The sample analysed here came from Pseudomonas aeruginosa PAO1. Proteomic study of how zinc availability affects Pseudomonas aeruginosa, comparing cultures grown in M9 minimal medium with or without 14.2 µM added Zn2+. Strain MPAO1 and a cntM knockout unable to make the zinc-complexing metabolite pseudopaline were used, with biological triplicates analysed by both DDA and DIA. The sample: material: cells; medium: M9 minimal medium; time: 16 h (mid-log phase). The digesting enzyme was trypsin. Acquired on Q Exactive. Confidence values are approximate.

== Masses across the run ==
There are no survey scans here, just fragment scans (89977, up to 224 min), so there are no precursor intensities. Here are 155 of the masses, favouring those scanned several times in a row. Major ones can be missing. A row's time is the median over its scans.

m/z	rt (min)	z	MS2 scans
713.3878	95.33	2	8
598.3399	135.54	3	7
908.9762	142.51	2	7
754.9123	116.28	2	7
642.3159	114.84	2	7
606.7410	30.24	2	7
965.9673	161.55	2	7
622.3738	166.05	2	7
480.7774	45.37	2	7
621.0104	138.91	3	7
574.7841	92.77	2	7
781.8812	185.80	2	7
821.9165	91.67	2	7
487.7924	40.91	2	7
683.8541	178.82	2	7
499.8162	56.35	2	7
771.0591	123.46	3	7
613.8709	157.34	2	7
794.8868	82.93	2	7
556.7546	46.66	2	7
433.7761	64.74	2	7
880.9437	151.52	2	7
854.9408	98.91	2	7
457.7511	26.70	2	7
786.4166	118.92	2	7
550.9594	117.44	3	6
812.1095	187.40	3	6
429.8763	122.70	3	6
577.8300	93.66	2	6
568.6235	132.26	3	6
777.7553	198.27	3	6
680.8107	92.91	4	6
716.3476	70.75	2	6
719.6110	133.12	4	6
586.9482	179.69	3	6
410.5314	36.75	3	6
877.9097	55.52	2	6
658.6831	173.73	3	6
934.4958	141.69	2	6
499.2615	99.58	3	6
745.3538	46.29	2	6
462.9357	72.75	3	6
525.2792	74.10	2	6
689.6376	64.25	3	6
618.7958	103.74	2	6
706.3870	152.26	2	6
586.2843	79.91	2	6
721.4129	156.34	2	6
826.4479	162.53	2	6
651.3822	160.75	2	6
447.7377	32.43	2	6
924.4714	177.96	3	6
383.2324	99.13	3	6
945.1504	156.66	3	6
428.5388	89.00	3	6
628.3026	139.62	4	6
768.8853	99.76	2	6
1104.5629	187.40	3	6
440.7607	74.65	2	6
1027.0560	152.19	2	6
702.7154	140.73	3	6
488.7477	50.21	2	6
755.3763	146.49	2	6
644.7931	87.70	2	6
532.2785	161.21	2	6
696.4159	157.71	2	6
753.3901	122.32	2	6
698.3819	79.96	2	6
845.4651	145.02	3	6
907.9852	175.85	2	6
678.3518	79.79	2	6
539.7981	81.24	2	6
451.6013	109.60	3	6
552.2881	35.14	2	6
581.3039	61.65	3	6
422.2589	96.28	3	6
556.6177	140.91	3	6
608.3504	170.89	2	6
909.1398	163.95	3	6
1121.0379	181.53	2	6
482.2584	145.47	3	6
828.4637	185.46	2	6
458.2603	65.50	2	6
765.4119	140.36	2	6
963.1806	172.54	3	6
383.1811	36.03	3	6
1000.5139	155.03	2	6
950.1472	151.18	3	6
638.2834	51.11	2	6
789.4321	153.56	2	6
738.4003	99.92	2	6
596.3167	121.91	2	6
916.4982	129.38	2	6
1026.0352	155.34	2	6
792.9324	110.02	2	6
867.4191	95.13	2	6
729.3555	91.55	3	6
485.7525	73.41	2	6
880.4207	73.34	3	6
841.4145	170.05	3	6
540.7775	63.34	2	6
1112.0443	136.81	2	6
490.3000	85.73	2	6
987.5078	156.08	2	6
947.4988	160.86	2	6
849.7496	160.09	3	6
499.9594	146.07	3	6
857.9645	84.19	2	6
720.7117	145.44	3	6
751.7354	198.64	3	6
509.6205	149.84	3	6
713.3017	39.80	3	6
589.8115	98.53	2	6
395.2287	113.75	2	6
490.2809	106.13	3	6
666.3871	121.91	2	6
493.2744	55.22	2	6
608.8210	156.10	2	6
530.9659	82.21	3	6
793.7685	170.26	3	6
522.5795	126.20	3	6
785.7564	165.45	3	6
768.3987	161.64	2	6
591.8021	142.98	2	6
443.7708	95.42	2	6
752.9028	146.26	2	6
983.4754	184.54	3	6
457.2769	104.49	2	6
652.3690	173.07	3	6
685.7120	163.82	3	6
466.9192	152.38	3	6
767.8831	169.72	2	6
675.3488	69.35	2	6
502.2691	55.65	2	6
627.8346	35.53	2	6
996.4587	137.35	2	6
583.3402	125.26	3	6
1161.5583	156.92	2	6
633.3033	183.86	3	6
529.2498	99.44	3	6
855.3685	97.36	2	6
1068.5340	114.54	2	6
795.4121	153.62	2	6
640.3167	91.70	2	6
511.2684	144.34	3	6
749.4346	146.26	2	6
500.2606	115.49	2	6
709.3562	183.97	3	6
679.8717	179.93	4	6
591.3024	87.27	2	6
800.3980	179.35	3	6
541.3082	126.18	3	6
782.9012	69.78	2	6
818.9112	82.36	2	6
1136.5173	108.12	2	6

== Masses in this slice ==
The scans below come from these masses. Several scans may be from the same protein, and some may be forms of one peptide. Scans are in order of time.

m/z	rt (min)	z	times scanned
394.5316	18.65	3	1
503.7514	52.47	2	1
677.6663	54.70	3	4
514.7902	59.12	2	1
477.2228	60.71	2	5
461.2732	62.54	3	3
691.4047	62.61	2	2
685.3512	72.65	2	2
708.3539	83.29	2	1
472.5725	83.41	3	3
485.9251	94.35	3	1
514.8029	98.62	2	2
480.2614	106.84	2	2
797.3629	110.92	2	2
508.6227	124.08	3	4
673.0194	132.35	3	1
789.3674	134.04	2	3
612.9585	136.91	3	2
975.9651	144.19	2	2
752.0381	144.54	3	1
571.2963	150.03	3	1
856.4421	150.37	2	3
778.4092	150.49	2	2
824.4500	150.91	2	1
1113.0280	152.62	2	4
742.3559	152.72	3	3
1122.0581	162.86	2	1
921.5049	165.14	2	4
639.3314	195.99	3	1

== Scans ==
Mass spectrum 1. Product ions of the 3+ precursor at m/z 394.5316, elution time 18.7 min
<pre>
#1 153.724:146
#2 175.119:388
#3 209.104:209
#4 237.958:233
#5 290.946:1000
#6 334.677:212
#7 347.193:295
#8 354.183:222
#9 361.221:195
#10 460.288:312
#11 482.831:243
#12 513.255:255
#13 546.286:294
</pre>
Fragment ions:
175.119	y1 +R
513.255	y4 +NSH
209.104	b2 +HA
Top hit: HASPYINSHR - 90%
From: Amino-acid acetyltransferase (argA, P22567)

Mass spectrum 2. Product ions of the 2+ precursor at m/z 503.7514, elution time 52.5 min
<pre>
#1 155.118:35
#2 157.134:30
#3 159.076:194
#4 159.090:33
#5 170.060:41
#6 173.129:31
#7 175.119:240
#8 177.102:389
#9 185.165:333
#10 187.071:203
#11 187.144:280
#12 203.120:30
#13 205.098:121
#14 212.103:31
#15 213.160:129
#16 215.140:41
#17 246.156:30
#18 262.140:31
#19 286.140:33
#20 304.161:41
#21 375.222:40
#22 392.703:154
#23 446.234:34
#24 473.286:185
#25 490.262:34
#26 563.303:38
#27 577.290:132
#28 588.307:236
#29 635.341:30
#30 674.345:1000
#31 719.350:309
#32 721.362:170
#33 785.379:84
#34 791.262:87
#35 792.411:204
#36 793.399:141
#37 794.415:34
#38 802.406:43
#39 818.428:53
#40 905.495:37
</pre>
Fragment ions:
175.119	y1 +R
304.161	y2 +E
490.262	y4 +SV
577.290	y5 +S
674.345	y6 +P
802.406	y7 +Q
205.098	b2 +GF
785.379	y7-NH3
392.703	y7-H2O^2
177.102	a2
Top hit: GFQPSSVER - 99%
From: Amino-acid acetyltransferase (argA, P22567)
Likely interfering peptide: VLASASTLDK (2+, m/z 502.78): b2 213.160, y2 262.140, y3 375.222, y5 563.303, y8 792.411, y9 905.495

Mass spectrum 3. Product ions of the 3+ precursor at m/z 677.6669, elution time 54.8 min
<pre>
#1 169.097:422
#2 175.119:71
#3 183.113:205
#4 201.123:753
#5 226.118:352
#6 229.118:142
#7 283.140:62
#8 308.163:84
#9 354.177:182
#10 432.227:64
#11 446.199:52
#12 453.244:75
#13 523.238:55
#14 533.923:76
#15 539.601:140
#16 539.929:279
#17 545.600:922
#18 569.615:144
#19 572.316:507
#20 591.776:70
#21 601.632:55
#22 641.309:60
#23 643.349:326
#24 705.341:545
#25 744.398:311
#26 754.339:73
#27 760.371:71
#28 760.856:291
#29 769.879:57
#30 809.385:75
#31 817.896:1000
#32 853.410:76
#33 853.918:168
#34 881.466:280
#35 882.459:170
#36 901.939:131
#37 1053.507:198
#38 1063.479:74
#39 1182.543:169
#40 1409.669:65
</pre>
Fragment ions:
175.119	y1 +R
572.316	y5
643.349	y6 +A
744.398	y7 +T
881.466	y8 +H
1053.507	y10 +GD
1182.543	y11 +E
591.776	y11^2
641.309	y12^2 +V
1409.669	y14 +GA
705.341	y14^2
817.896	y16^2 +PQ
853.410	y17^2 +A
901.939	y18^2 +P
601.632	y18^3
229.118	b2 +EV
432.227	y8-H2O^2
760.371	y15-H2O^2
760.856	y15-NH3^2
809.385	y16-NH3^2
308.163	b3-H2O
201.123	a2
169.097	int(PA)
226.118	int(PQ)
283.140	int(PQG)
354.177	int(APQG)
453.244	int(PQGAV)
Top hit: EVPAPQGAVEGDHTAPTQAR - 99%
From: Glucose dehydrogenase (gcd, Q9I1I5)

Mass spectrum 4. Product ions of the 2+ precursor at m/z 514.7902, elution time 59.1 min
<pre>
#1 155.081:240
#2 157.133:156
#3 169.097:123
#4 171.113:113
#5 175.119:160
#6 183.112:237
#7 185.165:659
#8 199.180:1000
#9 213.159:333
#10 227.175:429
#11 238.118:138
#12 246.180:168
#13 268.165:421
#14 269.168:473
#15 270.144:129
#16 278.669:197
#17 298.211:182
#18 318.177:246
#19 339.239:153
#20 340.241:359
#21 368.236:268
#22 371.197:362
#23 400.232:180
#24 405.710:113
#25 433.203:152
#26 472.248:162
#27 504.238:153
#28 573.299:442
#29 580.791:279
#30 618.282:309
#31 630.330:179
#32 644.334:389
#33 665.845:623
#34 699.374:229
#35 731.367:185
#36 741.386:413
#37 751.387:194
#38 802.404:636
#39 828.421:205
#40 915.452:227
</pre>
Fragment ions:
318.177	y3 +NGK
433.203	y4 +D
504.238	y5 +A
618.282	y6 +N
731.367	y7 +I
802.404	y8 +A
227.175	b2 +LI
298.211	b3 +A
199.180	a2
Top hit: LIAINADNGK - 99%
From: Glucose dehydrogenase (gcd, Q9I1I5)

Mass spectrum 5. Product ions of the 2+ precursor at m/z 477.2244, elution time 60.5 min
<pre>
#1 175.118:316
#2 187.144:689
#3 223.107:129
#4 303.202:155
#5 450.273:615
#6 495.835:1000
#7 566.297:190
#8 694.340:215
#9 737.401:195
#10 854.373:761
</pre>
Fragment ions:
303.202	y3 +GVK
450.273	y4 +F
694.340	y6 +ED
854.373	y7 +C[Carbamidomethyl]
Top hit: VC[Carbamidomethyl]EDFGVK - 99%
From: Glucose dehydrogenase (gcd, Q9I1I5)

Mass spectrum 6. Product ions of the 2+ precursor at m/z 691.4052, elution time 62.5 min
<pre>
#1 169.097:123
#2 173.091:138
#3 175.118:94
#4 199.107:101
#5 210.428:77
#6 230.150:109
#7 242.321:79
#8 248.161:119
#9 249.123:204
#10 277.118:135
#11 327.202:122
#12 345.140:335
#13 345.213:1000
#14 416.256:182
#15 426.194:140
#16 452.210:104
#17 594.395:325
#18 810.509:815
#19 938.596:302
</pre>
Fragment ions:
248.161	y2 +TK
345.213	y3 +P
810.509	y8
938.596	y9 +K
173.091	b2 +TA
345.140	b4 +DG
230.150	y2-H2O
327.202	y3-H2O
426.194	b5-H2O
169.097	int(PA)
199.107	int(PT)
Top hit: TADGVKPALIAPTK - 99%
From: Glucose dehydrogenase (gcd, Q9I1I5)

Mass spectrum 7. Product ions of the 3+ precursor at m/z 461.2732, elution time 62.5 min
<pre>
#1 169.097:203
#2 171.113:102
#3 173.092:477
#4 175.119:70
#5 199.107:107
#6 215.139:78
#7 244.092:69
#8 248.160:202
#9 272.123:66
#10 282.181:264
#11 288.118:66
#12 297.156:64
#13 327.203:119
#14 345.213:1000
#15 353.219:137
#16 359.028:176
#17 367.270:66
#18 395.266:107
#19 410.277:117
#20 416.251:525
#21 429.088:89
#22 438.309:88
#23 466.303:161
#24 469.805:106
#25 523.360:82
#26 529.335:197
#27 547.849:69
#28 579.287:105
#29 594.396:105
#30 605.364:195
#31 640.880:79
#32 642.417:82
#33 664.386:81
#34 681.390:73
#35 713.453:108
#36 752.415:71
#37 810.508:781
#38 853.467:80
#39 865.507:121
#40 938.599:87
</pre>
Same neutral mass as scan 6, at another charge and at about the same time. Recurring here: that scan's b2, y2, y3, y8 and y9.
Fragment ions:
248.160	y2 +TK
345.213	y3 +P
416.251	y4 +A
529.335	y5 +I
642.417	y6 +L
713.453	y7 +A
810.508	y8 +P
938.599	y9 +K
469.805	y9^2
547.849	y11^2 +GV
605.364	y12^2 +D
640.880	y13^2 +A
173.092	b2 +TA
288.118	b3 +D
853.467	b9
327.203	y3-H2O
169.097	int(PA)
171.113	int(PT-CO)
199.107	int(PT)
244.092	int(ADG)
272.123	int(DGV)
282.181	int(PAL)
395.266	int(PALI)
410.277	int(KPAL)
466.303	int(PALIA)
Top hit: TADGVKPALIAPTK - 99%
From: Glucose dehydrogenase (gcd, Q9I1I5)

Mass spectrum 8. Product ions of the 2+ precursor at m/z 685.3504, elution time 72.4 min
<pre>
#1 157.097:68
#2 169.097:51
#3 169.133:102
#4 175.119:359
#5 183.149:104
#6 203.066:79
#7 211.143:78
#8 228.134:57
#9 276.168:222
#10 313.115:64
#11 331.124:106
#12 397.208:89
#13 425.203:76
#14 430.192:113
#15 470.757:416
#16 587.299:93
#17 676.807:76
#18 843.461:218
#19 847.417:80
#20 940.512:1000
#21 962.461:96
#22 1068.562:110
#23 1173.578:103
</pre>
Fragment ions:
843.461	y9
940.512	y10 +P
470.757	y10^2
1068.562	y12 +GA
203.066	b2 +SD
430.192	b5 +VGA
587.299	y6-NH3
157.097	int(VG)
169.097	int(AP)
228.134	int(VGA)
Top hit: SDVGAPPAALSEAGK - 90%
From: Glucose dehydrogenase (gcd, Q9I1I5)

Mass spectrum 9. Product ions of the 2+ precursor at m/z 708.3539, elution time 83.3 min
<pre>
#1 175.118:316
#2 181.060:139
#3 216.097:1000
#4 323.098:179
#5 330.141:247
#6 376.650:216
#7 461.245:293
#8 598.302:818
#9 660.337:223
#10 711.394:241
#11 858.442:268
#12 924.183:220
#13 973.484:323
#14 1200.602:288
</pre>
Fragment ions:
175.118	y1 +R
461.245	y4 +SAQ
598.302	y5 +H
711.394	y6 +I
858.442	y7 +F
973.484	y8 +D
1200.602	y10 +NL
216.097	b2 +SQ
330.141	b3 +N
Top hit: SQNLDFIHSAQR - 99%
From: Arabinose 5-phosphate isomerase KdsD (kdsD, Q9HVW0)

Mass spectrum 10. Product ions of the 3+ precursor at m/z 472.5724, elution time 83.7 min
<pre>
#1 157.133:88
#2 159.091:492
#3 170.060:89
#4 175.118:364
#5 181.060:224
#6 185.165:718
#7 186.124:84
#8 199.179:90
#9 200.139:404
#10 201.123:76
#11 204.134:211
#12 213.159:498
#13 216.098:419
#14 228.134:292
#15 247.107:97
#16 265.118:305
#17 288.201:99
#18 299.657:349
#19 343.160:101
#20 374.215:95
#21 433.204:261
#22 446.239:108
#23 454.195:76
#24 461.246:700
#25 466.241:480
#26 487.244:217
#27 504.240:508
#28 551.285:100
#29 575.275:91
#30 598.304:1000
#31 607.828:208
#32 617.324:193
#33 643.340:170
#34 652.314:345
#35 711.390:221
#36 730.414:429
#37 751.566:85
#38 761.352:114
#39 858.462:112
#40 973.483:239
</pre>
Same neutral mass as scan 9, in a different charge state and at about the same time. Recurring here: that scan's b2, y1, y4, y5, y6 and y8.
Fragment ions:
175.118	y1 +R
374.215	y3 +AQ
461.246	y4 +S
598.304	y5 +H
299.657	y5^2
711.390	y6 +I
858.462	y7 +F
973.483	y8 +D
487.244	y8^2
216.098	b2 +SQ
343.160	int(NLD)
Top hit: SQNLDFIHSAQR - 99%
From: Arabinose 5-phosphate isomerase KdsD (kdsD, Q9HVW0)

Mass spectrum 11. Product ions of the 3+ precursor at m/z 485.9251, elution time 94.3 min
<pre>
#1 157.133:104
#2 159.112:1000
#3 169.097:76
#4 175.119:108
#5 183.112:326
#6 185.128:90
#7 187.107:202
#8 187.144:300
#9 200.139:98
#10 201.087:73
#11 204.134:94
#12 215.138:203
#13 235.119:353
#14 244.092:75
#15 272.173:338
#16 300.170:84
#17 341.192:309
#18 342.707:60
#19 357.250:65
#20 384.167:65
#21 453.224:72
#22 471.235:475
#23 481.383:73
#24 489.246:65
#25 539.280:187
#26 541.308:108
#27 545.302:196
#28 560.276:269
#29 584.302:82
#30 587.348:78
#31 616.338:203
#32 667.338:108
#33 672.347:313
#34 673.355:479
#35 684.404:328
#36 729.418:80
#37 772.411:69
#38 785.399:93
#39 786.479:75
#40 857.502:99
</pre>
Fragment ions:
204.134	y2 +GK
341.192	y3 +H
541.308	y5 +TV
672.347	y6 +M
187.107	y2-NH3
539.280	b5-H2O
667.338	b6-H2O
200.139	a2
Top hit: QVTIDQVMTVHGK - 80%; alternatively something else - 20%
From: Arabinose 5-phosphate isomerase KdsD (kdsD, Q9HVW0), if the peptide is right

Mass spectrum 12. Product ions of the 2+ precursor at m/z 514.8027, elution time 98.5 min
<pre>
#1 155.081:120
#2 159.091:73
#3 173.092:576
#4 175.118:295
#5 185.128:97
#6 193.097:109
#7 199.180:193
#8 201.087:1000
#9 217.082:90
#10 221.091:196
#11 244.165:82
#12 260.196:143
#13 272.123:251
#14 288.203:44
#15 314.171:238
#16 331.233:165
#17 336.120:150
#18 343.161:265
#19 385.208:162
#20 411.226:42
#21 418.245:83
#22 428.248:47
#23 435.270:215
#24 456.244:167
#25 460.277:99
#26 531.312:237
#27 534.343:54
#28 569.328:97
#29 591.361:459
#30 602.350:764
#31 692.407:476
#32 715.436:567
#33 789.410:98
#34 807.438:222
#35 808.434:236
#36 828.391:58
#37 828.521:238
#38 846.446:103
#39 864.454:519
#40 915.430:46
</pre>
Fragment ions:
260.196	y2 +LK
331.233	y3 +A
460.277	y4 +E
531.312	y5 +A
602.350	y6 +A
715.436	y7 +L
828.521	y8 +I
201.087	b2 +AE
314.171	b3 +I
569.328	b6 +LAA
173.092	a2
185.128	int(LA)
272.123	int(AAE)
343.161	int(AAEA)
385.208	int(LAAE)
Top hit: AEILAAEALK - 99%
From: Arabinose 5-phosphate isomerase KdsD (kdsD, Q9HVW0)
Likely interfering peptide: YGDTGVFLR (2+, m/z 514.26): y1 175.118, b2 221.091, y2 288.203, b3 336.120, y3 435.270, y5 591.361, y6 692.407, y7 807.438, y8 864.454

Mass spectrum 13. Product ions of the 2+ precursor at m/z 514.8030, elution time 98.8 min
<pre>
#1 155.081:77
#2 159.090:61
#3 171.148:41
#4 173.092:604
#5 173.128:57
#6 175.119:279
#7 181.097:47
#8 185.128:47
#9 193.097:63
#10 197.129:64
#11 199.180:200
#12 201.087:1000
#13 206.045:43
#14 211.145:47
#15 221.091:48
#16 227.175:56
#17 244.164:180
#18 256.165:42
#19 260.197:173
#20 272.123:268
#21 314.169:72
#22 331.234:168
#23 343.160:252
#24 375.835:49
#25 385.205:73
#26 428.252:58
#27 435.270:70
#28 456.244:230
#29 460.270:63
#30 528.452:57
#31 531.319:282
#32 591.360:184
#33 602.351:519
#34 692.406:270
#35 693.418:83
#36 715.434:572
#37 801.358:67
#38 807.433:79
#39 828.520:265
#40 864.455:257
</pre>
Same precursor as scan 12 and at about the same time. The peaks in common include scan 12's b2, b3, y2, y3, y5, y6, y7 and y8.
Fragment ions:
260.197	y2 +LK
331.234	y3 +A
531.319	y5 +AE
602.351	y6 +A
715.434	y7 +L
828.520	y8 +I
201.087	b2 +AE
314.169	b3 +I
173.092	a2
185.128	int(LA)
199.180	int(IL-CO)
227.175	int(IL)
256.165	int(LAA)
272.123	int(AAE)
343.160	int(AAEA)
385.205	int(LAAE)
Top hit: AEILAAEALK - 99%
From: Arabinose 5-phosphate isomerase KdsD (kdsD, Q9HVW0)
Likely interfering peptide: YGDTGVFLR (2+, m/z 514.26): y1 175.119, b2 221.091, y3 435.270, y5 591.360, y6 692.406, y7 807.433, y8 864.455

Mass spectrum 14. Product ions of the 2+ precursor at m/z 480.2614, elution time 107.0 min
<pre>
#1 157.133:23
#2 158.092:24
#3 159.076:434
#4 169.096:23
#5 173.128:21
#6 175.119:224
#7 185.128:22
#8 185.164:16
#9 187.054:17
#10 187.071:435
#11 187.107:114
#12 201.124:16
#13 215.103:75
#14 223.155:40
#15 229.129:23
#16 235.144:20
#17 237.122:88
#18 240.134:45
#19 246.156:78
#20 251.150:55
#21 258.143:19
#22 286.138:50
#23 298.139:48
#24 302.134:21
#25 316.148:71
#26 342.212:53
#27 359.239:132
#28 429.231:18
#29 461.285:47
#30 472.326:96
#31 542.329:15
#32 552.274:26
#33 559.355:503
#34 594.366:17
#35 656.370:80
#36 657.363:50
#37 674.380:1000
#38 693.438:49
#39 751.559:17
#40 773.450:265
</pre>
Fragment ions:
175.119	y1 +R
246.156	y2 +A
359.239	y3 +L
472.326	y4 +L
559.355	y5 +S
674.380	y6 +D
773.450	y7 +V
187.071	b2 +DA
286.138	b3 +V
158.092	y1-NH3
229.129	y2-NH3
342.212	y3-NH3
542.329	y5-NH3
656.370	y6-H2O
159.076	a2
258.143	a3
157.133	int(LA-CO)
173.128	int(SL-CO)
185.128	int(LA)
187.107	int(VD-CO)
201.124	int(SL)
215.103	int(VD)
298.139	int(DSL-H2O)
302.134	int(VDS)
316.148	int(DSL)
429.231	int(DSLL)
Top hit: DAVDSLLAR - 99%
From: Arabinose 5-phosphate isomerase KdsD (kdsD, Q9HVW0)

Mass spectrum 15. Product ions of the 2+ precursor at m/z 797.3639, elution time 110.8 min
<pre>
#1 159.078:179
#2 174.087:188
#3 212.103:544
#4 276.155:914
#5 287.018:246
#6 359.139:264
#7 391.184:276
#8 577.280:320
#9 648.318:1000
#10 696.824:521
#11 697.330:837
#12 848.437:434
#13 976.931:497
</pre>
Fragment ions:
276.155	y2 +EK
391.184	y3 +D
577.280	y5 +SV
648.318	y6 +A
848.437	y8 +SL
696.824	y12^2
174.087	a2
159.078	int(AS)
212.103	int(PN)
359.139	int(PNM[Oxidation])
697.330	y12^2+i
Top hit: NSPNM[Oxidation]WSLASVDEK - 90%
From: Glucose dehydrogenase (gcd, Q9I1I5)

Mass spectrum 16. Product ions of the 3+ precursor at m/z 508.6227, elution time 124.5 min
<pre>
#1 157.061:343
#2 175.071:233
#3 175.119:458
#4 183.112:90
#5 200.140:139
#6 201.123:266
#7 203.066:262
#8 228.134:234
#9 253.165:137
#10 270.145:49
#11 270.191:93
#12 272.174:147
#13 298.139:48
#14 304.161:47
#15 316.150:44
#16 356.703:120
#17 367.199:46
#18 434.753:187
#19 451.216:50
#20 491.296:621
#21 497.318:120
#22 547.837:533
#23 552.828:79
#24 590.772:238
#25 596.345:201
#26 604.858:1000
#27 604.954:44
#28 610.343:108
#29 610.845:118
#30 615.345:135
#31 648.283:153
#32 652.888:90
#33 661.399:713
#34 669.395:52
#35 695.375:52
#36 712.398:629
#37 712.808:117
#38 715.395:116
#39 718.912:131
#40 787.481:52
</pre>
Fragment ions:
175.119	y1 +R
304.161	y2 +E
615.345	y5 +PLT
712.398	y6 +P
356.703	y6^2
434.753	y7^2 +R
491.296	y8^2 +L
547.837	y9^2 +L
604.858	y10^2 +N
661.399	y11^2 +L
718.912	y12^2 +D
203.066	b2 +SD
316.150	b3 +L
695.375	y6-NH3
596.345	y10-NH3^2
652.888	y11-NH3^2
298.139	b3-H2O
175.071	a2
200.140	int(LN-CO)
228.134	int(LN)
270.191	int(LR)
497.318	int(NLLR)
Top hit: SDLNLLRPPLTER - 99%
From: Glucose dehydrogenase (gcd, Q9I1I5)

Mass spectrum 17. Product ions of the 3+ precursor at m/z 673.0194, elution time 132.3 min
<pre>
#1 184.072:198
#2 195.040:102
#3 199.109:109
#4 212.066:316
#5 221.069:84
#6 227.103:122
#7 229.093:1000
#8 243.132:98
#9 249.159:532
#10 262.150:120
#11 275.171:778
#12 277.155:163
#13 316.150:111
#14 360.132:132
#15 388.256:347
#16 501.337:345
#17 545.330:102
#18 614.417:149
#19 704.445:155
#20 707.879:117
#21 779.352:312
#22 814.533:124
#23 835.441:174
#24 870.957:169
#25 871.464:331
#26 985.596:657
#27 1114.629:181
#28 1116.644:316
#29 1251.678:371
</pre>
Fragment ions:
262.150	y2 +SR
1114.629	y10
1251.678	y11 +H
707.879	y12^2 +Y
835.441	y15^2 +GPT
870.957	y16^2 +A
277.155	b2 +IY
249.159	a2
871.464	y16^2+i
Top hit: IYAGPTYHAQAIEQLVSR - 90%
From: Uncharacterized protein (PA2731, Q9I0B1)
Likely interfering peptide: NNMGNSLLLIGAK (2+, m/z 672.87): b2 229.093, y3 275.171, b3 360.132, y4 388.256, y5 501.337, y11 1116.644

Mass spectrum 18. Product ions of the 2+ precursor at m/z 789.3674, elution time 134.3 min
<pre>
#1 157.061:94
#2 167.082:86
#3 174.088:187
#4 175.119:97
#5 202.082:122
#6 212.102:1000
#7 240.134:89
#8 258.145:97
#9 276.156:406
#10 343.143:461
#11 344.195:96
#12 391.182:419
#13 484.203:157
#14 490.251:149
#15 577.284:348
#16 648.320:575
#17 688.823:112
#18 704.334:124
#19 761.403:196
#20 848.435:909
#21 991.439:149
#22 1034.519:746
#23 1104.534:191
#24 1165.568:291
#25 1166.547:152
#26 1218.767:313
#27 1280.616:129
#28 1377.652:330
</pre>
Compared with scan 15, the neutral mass is about 15.99 Da lighter. Recurring here: scan 15's y2, y3, y5, y6 and y8. Moved by the same mass, divided by the ion's charge: scan 15's y12^2 to 688.823.
Fragment ions:
276.156	y2 +EK
391.182	y3 +D
490.251	y4 +V
577.284	y5 +S
648.320	y6 +A
761.403	y7 +L
848.435	y8 +S
1034.519	y9 +W
688.823	y12^2 +PNM
202.082	b2 +NS
258.145	y2-H2O
174.088	a2
212.102	int(PN)
343.143	int(PNM)
Top hit: NSPNMWSLASVDEK - 99%
From: Glucose dehydrogenase (gcd, Q9I1I5)

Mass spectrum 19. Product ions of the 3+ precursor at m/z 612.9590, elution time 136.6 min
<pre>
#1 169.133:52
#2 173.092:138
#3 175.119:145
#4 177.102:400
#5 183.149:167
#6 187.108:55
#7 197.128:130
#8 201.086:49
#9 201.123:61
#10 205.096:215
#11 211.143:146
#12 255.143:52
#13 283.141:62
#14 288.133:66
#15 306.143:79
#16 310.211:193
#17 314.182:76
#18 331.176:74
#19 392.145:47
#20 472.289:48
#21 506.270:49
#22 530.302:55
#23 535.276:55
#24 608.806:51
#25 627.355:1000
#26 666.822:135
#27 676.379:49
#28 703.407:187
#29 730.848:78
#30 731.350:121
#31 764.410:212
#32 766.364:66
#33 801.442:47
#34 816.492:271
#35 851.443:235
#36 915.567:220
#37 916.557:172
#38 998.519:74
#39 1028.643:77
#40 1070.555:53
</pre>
Fragment ions:
175.119	y1 +R
530.302	y6
627.355	y7 +P
314.182	y7^2
764.410	y8 +H
851.443	y9 +S
998.519	y10 +F
535.276	y11^2 +A
608.806	y12^2 +F
730.848	y14^2 +ED
766.364	y15^2 +A
205.096	b2 +GF
306.143	b3 +T
288.133	b3-H2O
177.102	a2
173.092	int(TA)
201.086	int(AE)
283.141	int(PGGA)
392.145	int(EDF)
731.350	y14^2+i
Top hit: GFTAEDFAFSHPGGALGR - 99%
From: Arabinose 5-phosphate isomerase KdsD (kdsD, Q9HVW0)

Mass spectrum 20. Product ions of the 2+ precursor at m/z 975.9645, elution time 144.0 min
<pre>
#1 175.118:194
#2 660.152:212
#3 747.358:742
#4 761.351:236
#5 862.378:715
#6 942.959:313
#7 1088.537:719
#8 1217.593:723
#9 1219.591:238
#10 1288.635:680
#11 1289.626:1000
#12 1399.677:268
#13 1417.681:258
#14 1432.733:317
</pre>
Fragment ions:
175.118	y1 +R
747.358	y7
862.378	y8 +D
1088.537	y10 +LL
1217.593	y11 +E
1288.635	y12 +A
1417.681	b14
1399.677	b14-H2O
Top hit: LGNSYQAELLDAAAQAC[Carbamidomethyl]R - 90%
From: Amino-acid acetyltransferase (argA, P22567)

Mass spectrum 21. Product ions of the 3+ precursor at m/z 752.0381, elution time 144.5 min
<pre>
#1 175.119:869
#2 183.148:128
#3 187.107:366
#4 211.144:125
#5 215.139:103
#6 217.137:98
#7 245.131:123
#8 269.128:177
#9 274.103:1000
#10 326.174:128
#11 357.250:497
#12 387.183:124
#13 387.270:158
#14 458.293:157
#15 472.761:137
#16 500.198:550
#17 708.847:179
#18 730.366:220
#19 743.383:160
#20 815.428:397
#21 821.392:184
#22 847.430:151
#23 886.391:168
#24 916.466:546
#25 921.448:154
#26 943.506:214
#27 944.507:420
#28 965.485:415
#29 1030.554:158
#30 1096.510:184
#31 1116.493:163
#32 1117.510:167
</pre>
Fragment ions:
357.250	y3 +PLK
458.293	y4 +T
815.428	y7 +NEN
916.466	y8 +T
274.103	b3 +TGD
387.183	b4 +L
886.391	b9
1096.510	b11 +PL
500.198	int(PTADD)
Top hit: TGDLPTADDPLELTNENTPLK - 90%
From: Glucose dehydrogenase (gcd, Q9I1I5)

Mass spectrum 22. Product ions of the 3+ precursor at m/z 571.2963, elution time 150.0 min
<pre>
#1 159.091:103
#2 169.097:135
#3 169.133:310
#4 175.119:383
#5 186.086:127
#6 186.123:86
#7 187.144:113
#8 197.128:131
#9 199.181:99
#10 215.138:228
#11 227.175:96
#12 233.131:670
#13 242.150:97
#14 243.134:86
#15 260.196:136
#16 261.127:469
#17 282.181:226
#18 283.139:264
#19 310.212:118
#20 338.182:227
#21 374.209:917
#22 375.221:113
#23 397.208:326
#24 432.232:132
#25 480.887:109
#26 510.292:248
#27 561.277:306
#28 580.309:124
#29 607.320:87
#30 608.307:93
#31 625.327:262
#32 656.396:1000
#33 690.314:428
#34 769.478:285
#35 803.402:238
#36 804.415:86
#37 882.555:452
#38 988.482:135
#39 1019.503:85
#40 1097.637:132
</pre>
Fragment ions:
175.119	y1 +R
432.232	y3 +AW
561.277	y4 +E
690.314	y5 +E
803.402	y6 +L
988.482	y8 +GQ
242.150	b2 +QI
625.327	b6
607.320	b6-H2O
608.307	b6-NH3
283.139	int(PAN)
159.091	immonium W
Top hit: QITPANVGQLEEAWR - 99%
From: Glucose dehydrogenase (gcd, Q9I1I5)

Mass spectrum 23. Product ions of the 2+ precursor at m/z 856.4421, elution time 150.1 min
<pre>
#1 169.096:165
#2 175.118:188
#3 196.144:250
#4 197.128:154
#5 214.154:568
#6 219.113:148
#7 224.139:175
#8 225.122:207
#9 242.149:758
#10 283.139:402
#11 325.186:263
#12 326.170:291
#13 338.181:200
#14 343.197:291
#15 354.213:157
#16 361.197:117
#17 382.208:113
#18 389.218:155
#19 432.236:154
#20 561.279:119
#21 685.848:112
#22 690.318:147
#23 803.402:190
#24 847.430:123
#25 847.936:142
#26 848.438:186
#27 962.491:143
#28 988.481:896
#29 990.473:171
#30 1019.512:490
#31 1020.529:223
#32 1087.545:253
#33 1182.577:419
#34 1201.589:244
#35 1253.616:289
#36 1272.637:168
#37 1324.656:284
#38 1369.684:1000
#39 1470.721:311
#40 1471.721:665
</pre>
The same neutral mass as scan 22, in a different charge state and at about the same time. Recurring here: scan 22's b2, y1, y3, y4, y5, y6 and y8.
Fragment ions:
175.118	y1 +R
361.197	y2 +W
432.236	y3 +A
561.279	y4 +E
690.318	y5 +E
803.402	y6 +L
988.481	y8 +GQ
1087.545	y9 +V
1201.589	y10 +N
1272.637	y11 +A
1369.684	y12 +P
1470.721	y13 +T
242.149	b2 +QI
343.197	b3 +T
224.139	b2-H2O
225.122	b2-NH3
325.186	b3-H2O
326.170	b3-NH3
214.154	a2
847.430	prec-H2O^2
847.936	prec-NH3^2
169.096	int(PA)
283.139	int(PAN)
382.208	int(PANV)
848.438	prec-NH3^2+i
Top hit: QITPANVGQLEEAWR - 99%
From: Glucose dehydrogenase (gcd, Q9I1I5)
Likely interfering peptide: IQFAAYGGPEVLEYR (2+, m/z 856.94): y2 338.181, b3 389.218, y8 962.491, y9 1019.512, y10 1182.577, y11 1253.616, y12 1324.656, y13 1471.721

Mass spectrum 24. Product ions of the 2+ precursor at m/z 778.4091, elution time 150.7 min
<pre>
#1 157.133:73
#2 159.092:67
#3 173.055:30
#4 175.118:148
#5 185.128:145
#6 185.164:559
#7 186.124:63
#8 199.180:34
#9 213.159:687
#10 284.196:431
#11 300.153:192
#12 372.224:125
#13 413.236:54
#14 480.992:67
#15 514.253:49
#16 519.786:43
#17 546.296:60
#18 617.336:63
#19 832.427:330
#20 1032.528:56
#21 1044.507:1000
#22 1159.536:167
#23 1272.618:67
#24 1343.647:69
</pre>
Fragment ions:
175.118	y1 +R
832.427	y7
1044.507	y9 +PD
1159.536	y10 +D
1272.618	y11 +L
1343.647	y12 +A
213.159	b2 +VL
284.196	b3 +A
185.164	a2
157.133	int(LA-CO)
185.128	int(LA)
300.153	int(ALD)
413.236	int(LALD)
159.092	immonium W
Top hit: VLALDPDTGAEIWR - 90%
From: Glucose dehydrogenase (gcd, Q9I1I5)

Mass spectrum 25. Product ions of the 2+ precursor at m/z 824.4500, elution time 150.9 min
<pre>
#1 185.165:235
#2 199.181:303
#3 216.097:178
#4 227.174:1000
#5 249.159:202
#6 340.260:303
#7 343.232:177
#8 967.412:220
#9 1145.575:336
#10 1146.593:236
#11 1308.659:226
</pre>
Fragment ions:
1145.575	y12
1308.659	y13 +Y
227.174	b2 +LI
340.260	b3 +L
199.181	a2
216.097	int(ASG)
Top hit: LILYGAEQGLLDASGK - 60%; alternatively something else - 40%
From: Amino-acid acetyltransferase (argA, P22567), if the peptide is right

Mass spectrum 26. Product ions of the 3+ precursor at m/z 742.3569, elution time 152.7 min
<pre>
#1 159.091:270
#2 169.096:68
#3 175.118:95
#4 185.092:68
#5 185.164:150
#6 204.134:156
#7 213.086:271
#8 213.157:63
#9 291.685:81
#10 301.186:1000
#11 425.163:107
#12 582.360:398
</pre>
Fragment ions:
204.134	y2 +GK
301.186	y3 +P
582.360	y6 +PLA
291.685	y6^2
213.157	b2 +LV
185.164	a2
169.096	int(AP)
185.092	int(PD-CO)
213.086	int(PD)
159.091	immonium W
Top hit: LVWNWDSGNPDETEPLAPGK - 60%; alternatively something else - 40%
From: Glucose dehydrogenase (gcd, Q9I1I5), if the peptide is right

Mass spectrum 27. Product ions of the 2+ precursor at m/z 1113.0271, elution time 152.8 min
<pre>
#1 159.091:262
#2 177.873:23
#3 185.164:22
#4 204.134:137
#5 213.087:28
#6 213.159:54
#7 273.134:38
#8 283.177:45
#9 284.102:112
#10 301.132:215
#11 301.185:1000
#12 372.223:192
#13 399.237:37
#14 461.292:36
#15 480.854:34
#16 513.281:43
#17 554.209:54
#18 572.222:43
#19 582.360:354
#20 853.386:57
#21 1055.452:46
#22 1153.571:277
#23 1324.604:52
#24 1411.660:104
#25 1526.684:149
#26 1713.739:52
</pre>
Fragment ions:
204.134	y2 +GK
301.185	y3 +P
372.223	y4 +A
582.360	y6 +PL
1153.571	y11
1411.660	y14 +SGN
1526.684	y15 +D
213.159	b2 +LV
399.237	b3 +W
513.281	b4 +N
283.177	y3-H2O
1055.452	b9-NH3
185.164	a2
213.087	int(PD)
159.091	immonium W
Top hit: LVWNWDSGNPDETEPLAPGK - 99%
From: Glucose dehydrogenase (gcd, Q9I1I5)

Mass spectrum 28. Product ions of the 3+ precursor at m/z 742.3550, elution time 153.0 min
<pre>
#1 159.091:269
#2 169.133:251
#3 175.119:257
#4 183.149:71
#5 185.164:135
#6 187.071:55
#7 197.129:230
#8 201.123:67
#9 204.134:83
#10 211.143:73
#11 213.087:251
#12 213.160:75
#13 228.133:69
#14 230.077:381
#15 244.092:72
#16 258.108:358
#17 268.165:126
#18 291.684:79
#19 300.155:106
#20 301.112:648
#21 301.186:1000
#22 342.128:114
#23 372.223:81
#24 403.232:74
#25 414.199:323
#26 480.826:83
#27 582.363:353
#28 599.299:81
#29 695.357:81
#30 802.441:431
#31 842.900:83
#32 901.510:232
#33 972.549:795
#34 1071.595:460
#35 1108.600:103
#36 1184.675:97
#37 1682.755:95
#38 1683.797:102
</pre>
Same neutral mass as scan 27, at another charge and at about the same time. Recurring here: scan 27's b2, y2, y3, y4 and y6.
Fragment ions:
204.134	y2 +GK
301.186	y3 +P
372.223	y4 +A
582.363	y6 +PL
291.684	y6^2
213.160	b2 +LV
185.164	a2
342.128	int(PDE)
159.091	immonium W
Top hit: LVWNWDSGNPDETEPLAPGK - 90%
From: Glucose dehydrogenase (gcd, Q9I1I5)

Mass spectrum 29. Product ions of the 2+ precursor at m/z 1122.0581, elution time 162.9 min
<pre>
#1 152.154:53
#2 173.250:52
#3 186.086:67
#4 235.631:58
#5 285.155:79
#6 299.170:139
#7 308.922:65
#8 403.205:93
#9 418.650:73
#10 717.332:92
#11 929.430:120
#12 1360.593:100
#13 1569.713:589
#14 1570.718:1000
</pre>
Fragment ions:
403.205	y4
717.332	y6 +QW
929.430	y8 +PD
1569.713	y14
299.170	b3 +LGQ
186.086	int(GQ)
285.155	int(GQV)
1570.718	y14+i
Top hit: LGQVYLPLGNQMPDQWGGNR - 90%
From: Glucose dehydrogenase (gcd, Q9I1I5)

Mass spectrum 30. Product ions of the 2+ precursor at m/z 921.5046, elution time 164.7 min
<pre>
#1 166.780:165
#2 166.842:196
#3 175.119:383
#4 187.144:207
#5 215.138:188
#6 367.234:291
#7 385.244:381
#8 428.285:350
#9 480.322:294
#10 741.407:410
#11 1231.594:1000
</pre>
Fragment ions:
428.285	y4
741.407	y7 +PES
1231.594	y12
385.244	b4
367.234	b4-H2O
480.322	b5-H2O
187.144	int(IT-CO)
215.138	int(IT)
Top hit: LGITLISMTGNPESPLAK - 60%; alternatively something else - 40%
From: Arabinose 5-phosphate isomerase KdsD (kdsD, Q9HVW0), if the peptide is right

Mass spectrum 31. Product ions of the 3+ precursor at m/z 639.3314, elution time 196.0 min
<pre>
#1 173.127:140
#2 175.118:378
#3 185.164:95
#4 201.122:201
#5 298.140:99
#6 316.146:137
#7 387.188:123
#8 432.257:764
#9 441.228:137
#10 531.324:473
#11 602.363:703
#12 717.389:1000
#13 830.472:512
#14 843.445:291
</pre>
Fragment ions:
175.118	y1 +R
432.257	y4 +GSL
531.324	y5 +V
602.363	y6 +A
717.389	y7 +D
830.472	y8 +I
201.122	b2 +VT
316.146	b3 +D
387.188	b4 +A
298.140	b3-H2O
173.127	a2
Top hit: VTDAPTLEC[Carbamidomethyl]VIDAVGSLR - 99%
From: Amino-acid acetyltransferase (argA, P22567)

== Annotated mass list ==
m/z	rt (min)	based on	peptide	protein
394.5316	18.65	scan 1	HASPYINSHR	argA
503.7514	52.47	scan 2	GFQPSSVER	argA
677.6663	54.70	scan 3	EVPAPQGAVEGDHTAPTQAR	gcd
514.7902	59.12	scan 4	LIAINADNGK	gcd
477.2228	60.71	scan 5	VC[Carbamidomethyl]EDFGVK	gcd
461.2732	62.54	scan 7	TADGVKPALIAPTK	gcd
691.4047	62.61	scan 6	TADGVKPALIAPTK	gcd
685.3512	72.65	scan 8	SDVGAPPAALSEAGK	gcd
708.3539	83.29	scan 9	SQNLDFIHSAQR	kdsD
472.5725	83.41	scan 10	SQNLDFIHSAQR	kdsD
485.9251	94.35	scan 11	QVTIDQVMTVHGK (uncertain)	kdsD, if the peptide is right
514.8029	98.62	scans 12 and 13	AEILAAEALK	kdsD
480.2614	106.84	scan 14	DAVDSLLAR	kdsD
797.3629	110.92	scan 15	NSPNM[Oxidation]WSLASVDEK	gcd
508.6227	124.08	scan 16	SDLNLLRPPLTER	gcd
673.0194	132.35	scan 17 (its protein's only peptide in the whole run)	IYAGPTYHAQAIEQLVSR	Uncharacterized protein (Q9I0B1) (rests on one peptide)
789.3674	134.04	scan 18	NSPNMWSLASVDEK	gcd
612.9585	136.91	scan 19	GFTAEDFAFSHPGGALGR	kdsD
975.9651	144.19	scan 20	LGNSYQAELLDAAAQAC[Carbamidomethyl]R	argA
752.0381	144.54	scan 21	TGDLPTADDPLELTNENTPLK	gcd
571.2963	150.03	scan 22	QITPANVGQLEEAWR	gcd
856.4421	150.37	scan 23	QITPANVGQLEEAWR	gcd
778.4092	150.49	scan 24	VLALDPDTGAEIWR	gcd
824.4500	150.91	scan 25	LILYGAEQGLLDASGK (uncertain)	argA, if the peptide is right
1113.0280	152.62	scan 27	LVWNWDSGNPDETEPLAPGK	gcd
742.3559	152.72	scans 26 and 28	LVWNWDSGNPDETEPLAPGK	gcd
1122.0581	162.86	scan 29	LGQVYLPLGNQMPDQWGGNR	gcd
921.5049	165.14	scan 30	LGITLISMTGNPESPLAK (uncertain)	kdsD, if the peptide is right
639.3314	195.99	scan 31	VTDAPTLEC[Carbamidomethyl]VIDAVGSLR	argA

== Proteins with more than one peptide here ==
- Scans 1, 2, 20 and 31: 4 peptides of Amino-acid acetyltransferase (argA, P22567). These scans cover residues 10-19, 83-100, 232-249 and 402-410 of its 432 residues. Scan 25 may belong here too.
- Scans 3, 4, 5, 6, 7, 8, 15, 16, 18, 21, 22, 23, 24, 27, 28 and 29: 12 peptides of Glucose dehydrogenase (gcd, Q9I1I5). These scans cover residues 187-201, 204-224, 238-251, 284-298, 317-334, 393-412, 417-450, 498-511 and 531-563 of its 803 residues. Scan 26 may belong here too.
- Scans 9, 10, 12, 13, 14 and 19: 4 peptides of Arabinose 5-phosphate isomerase KdsD (kdsD, Q9HVW0). These scans cover residues 4-15, 22-30, 180-197 and 283-292 of its 326 residues. Scans 11 and 30 may belong here too.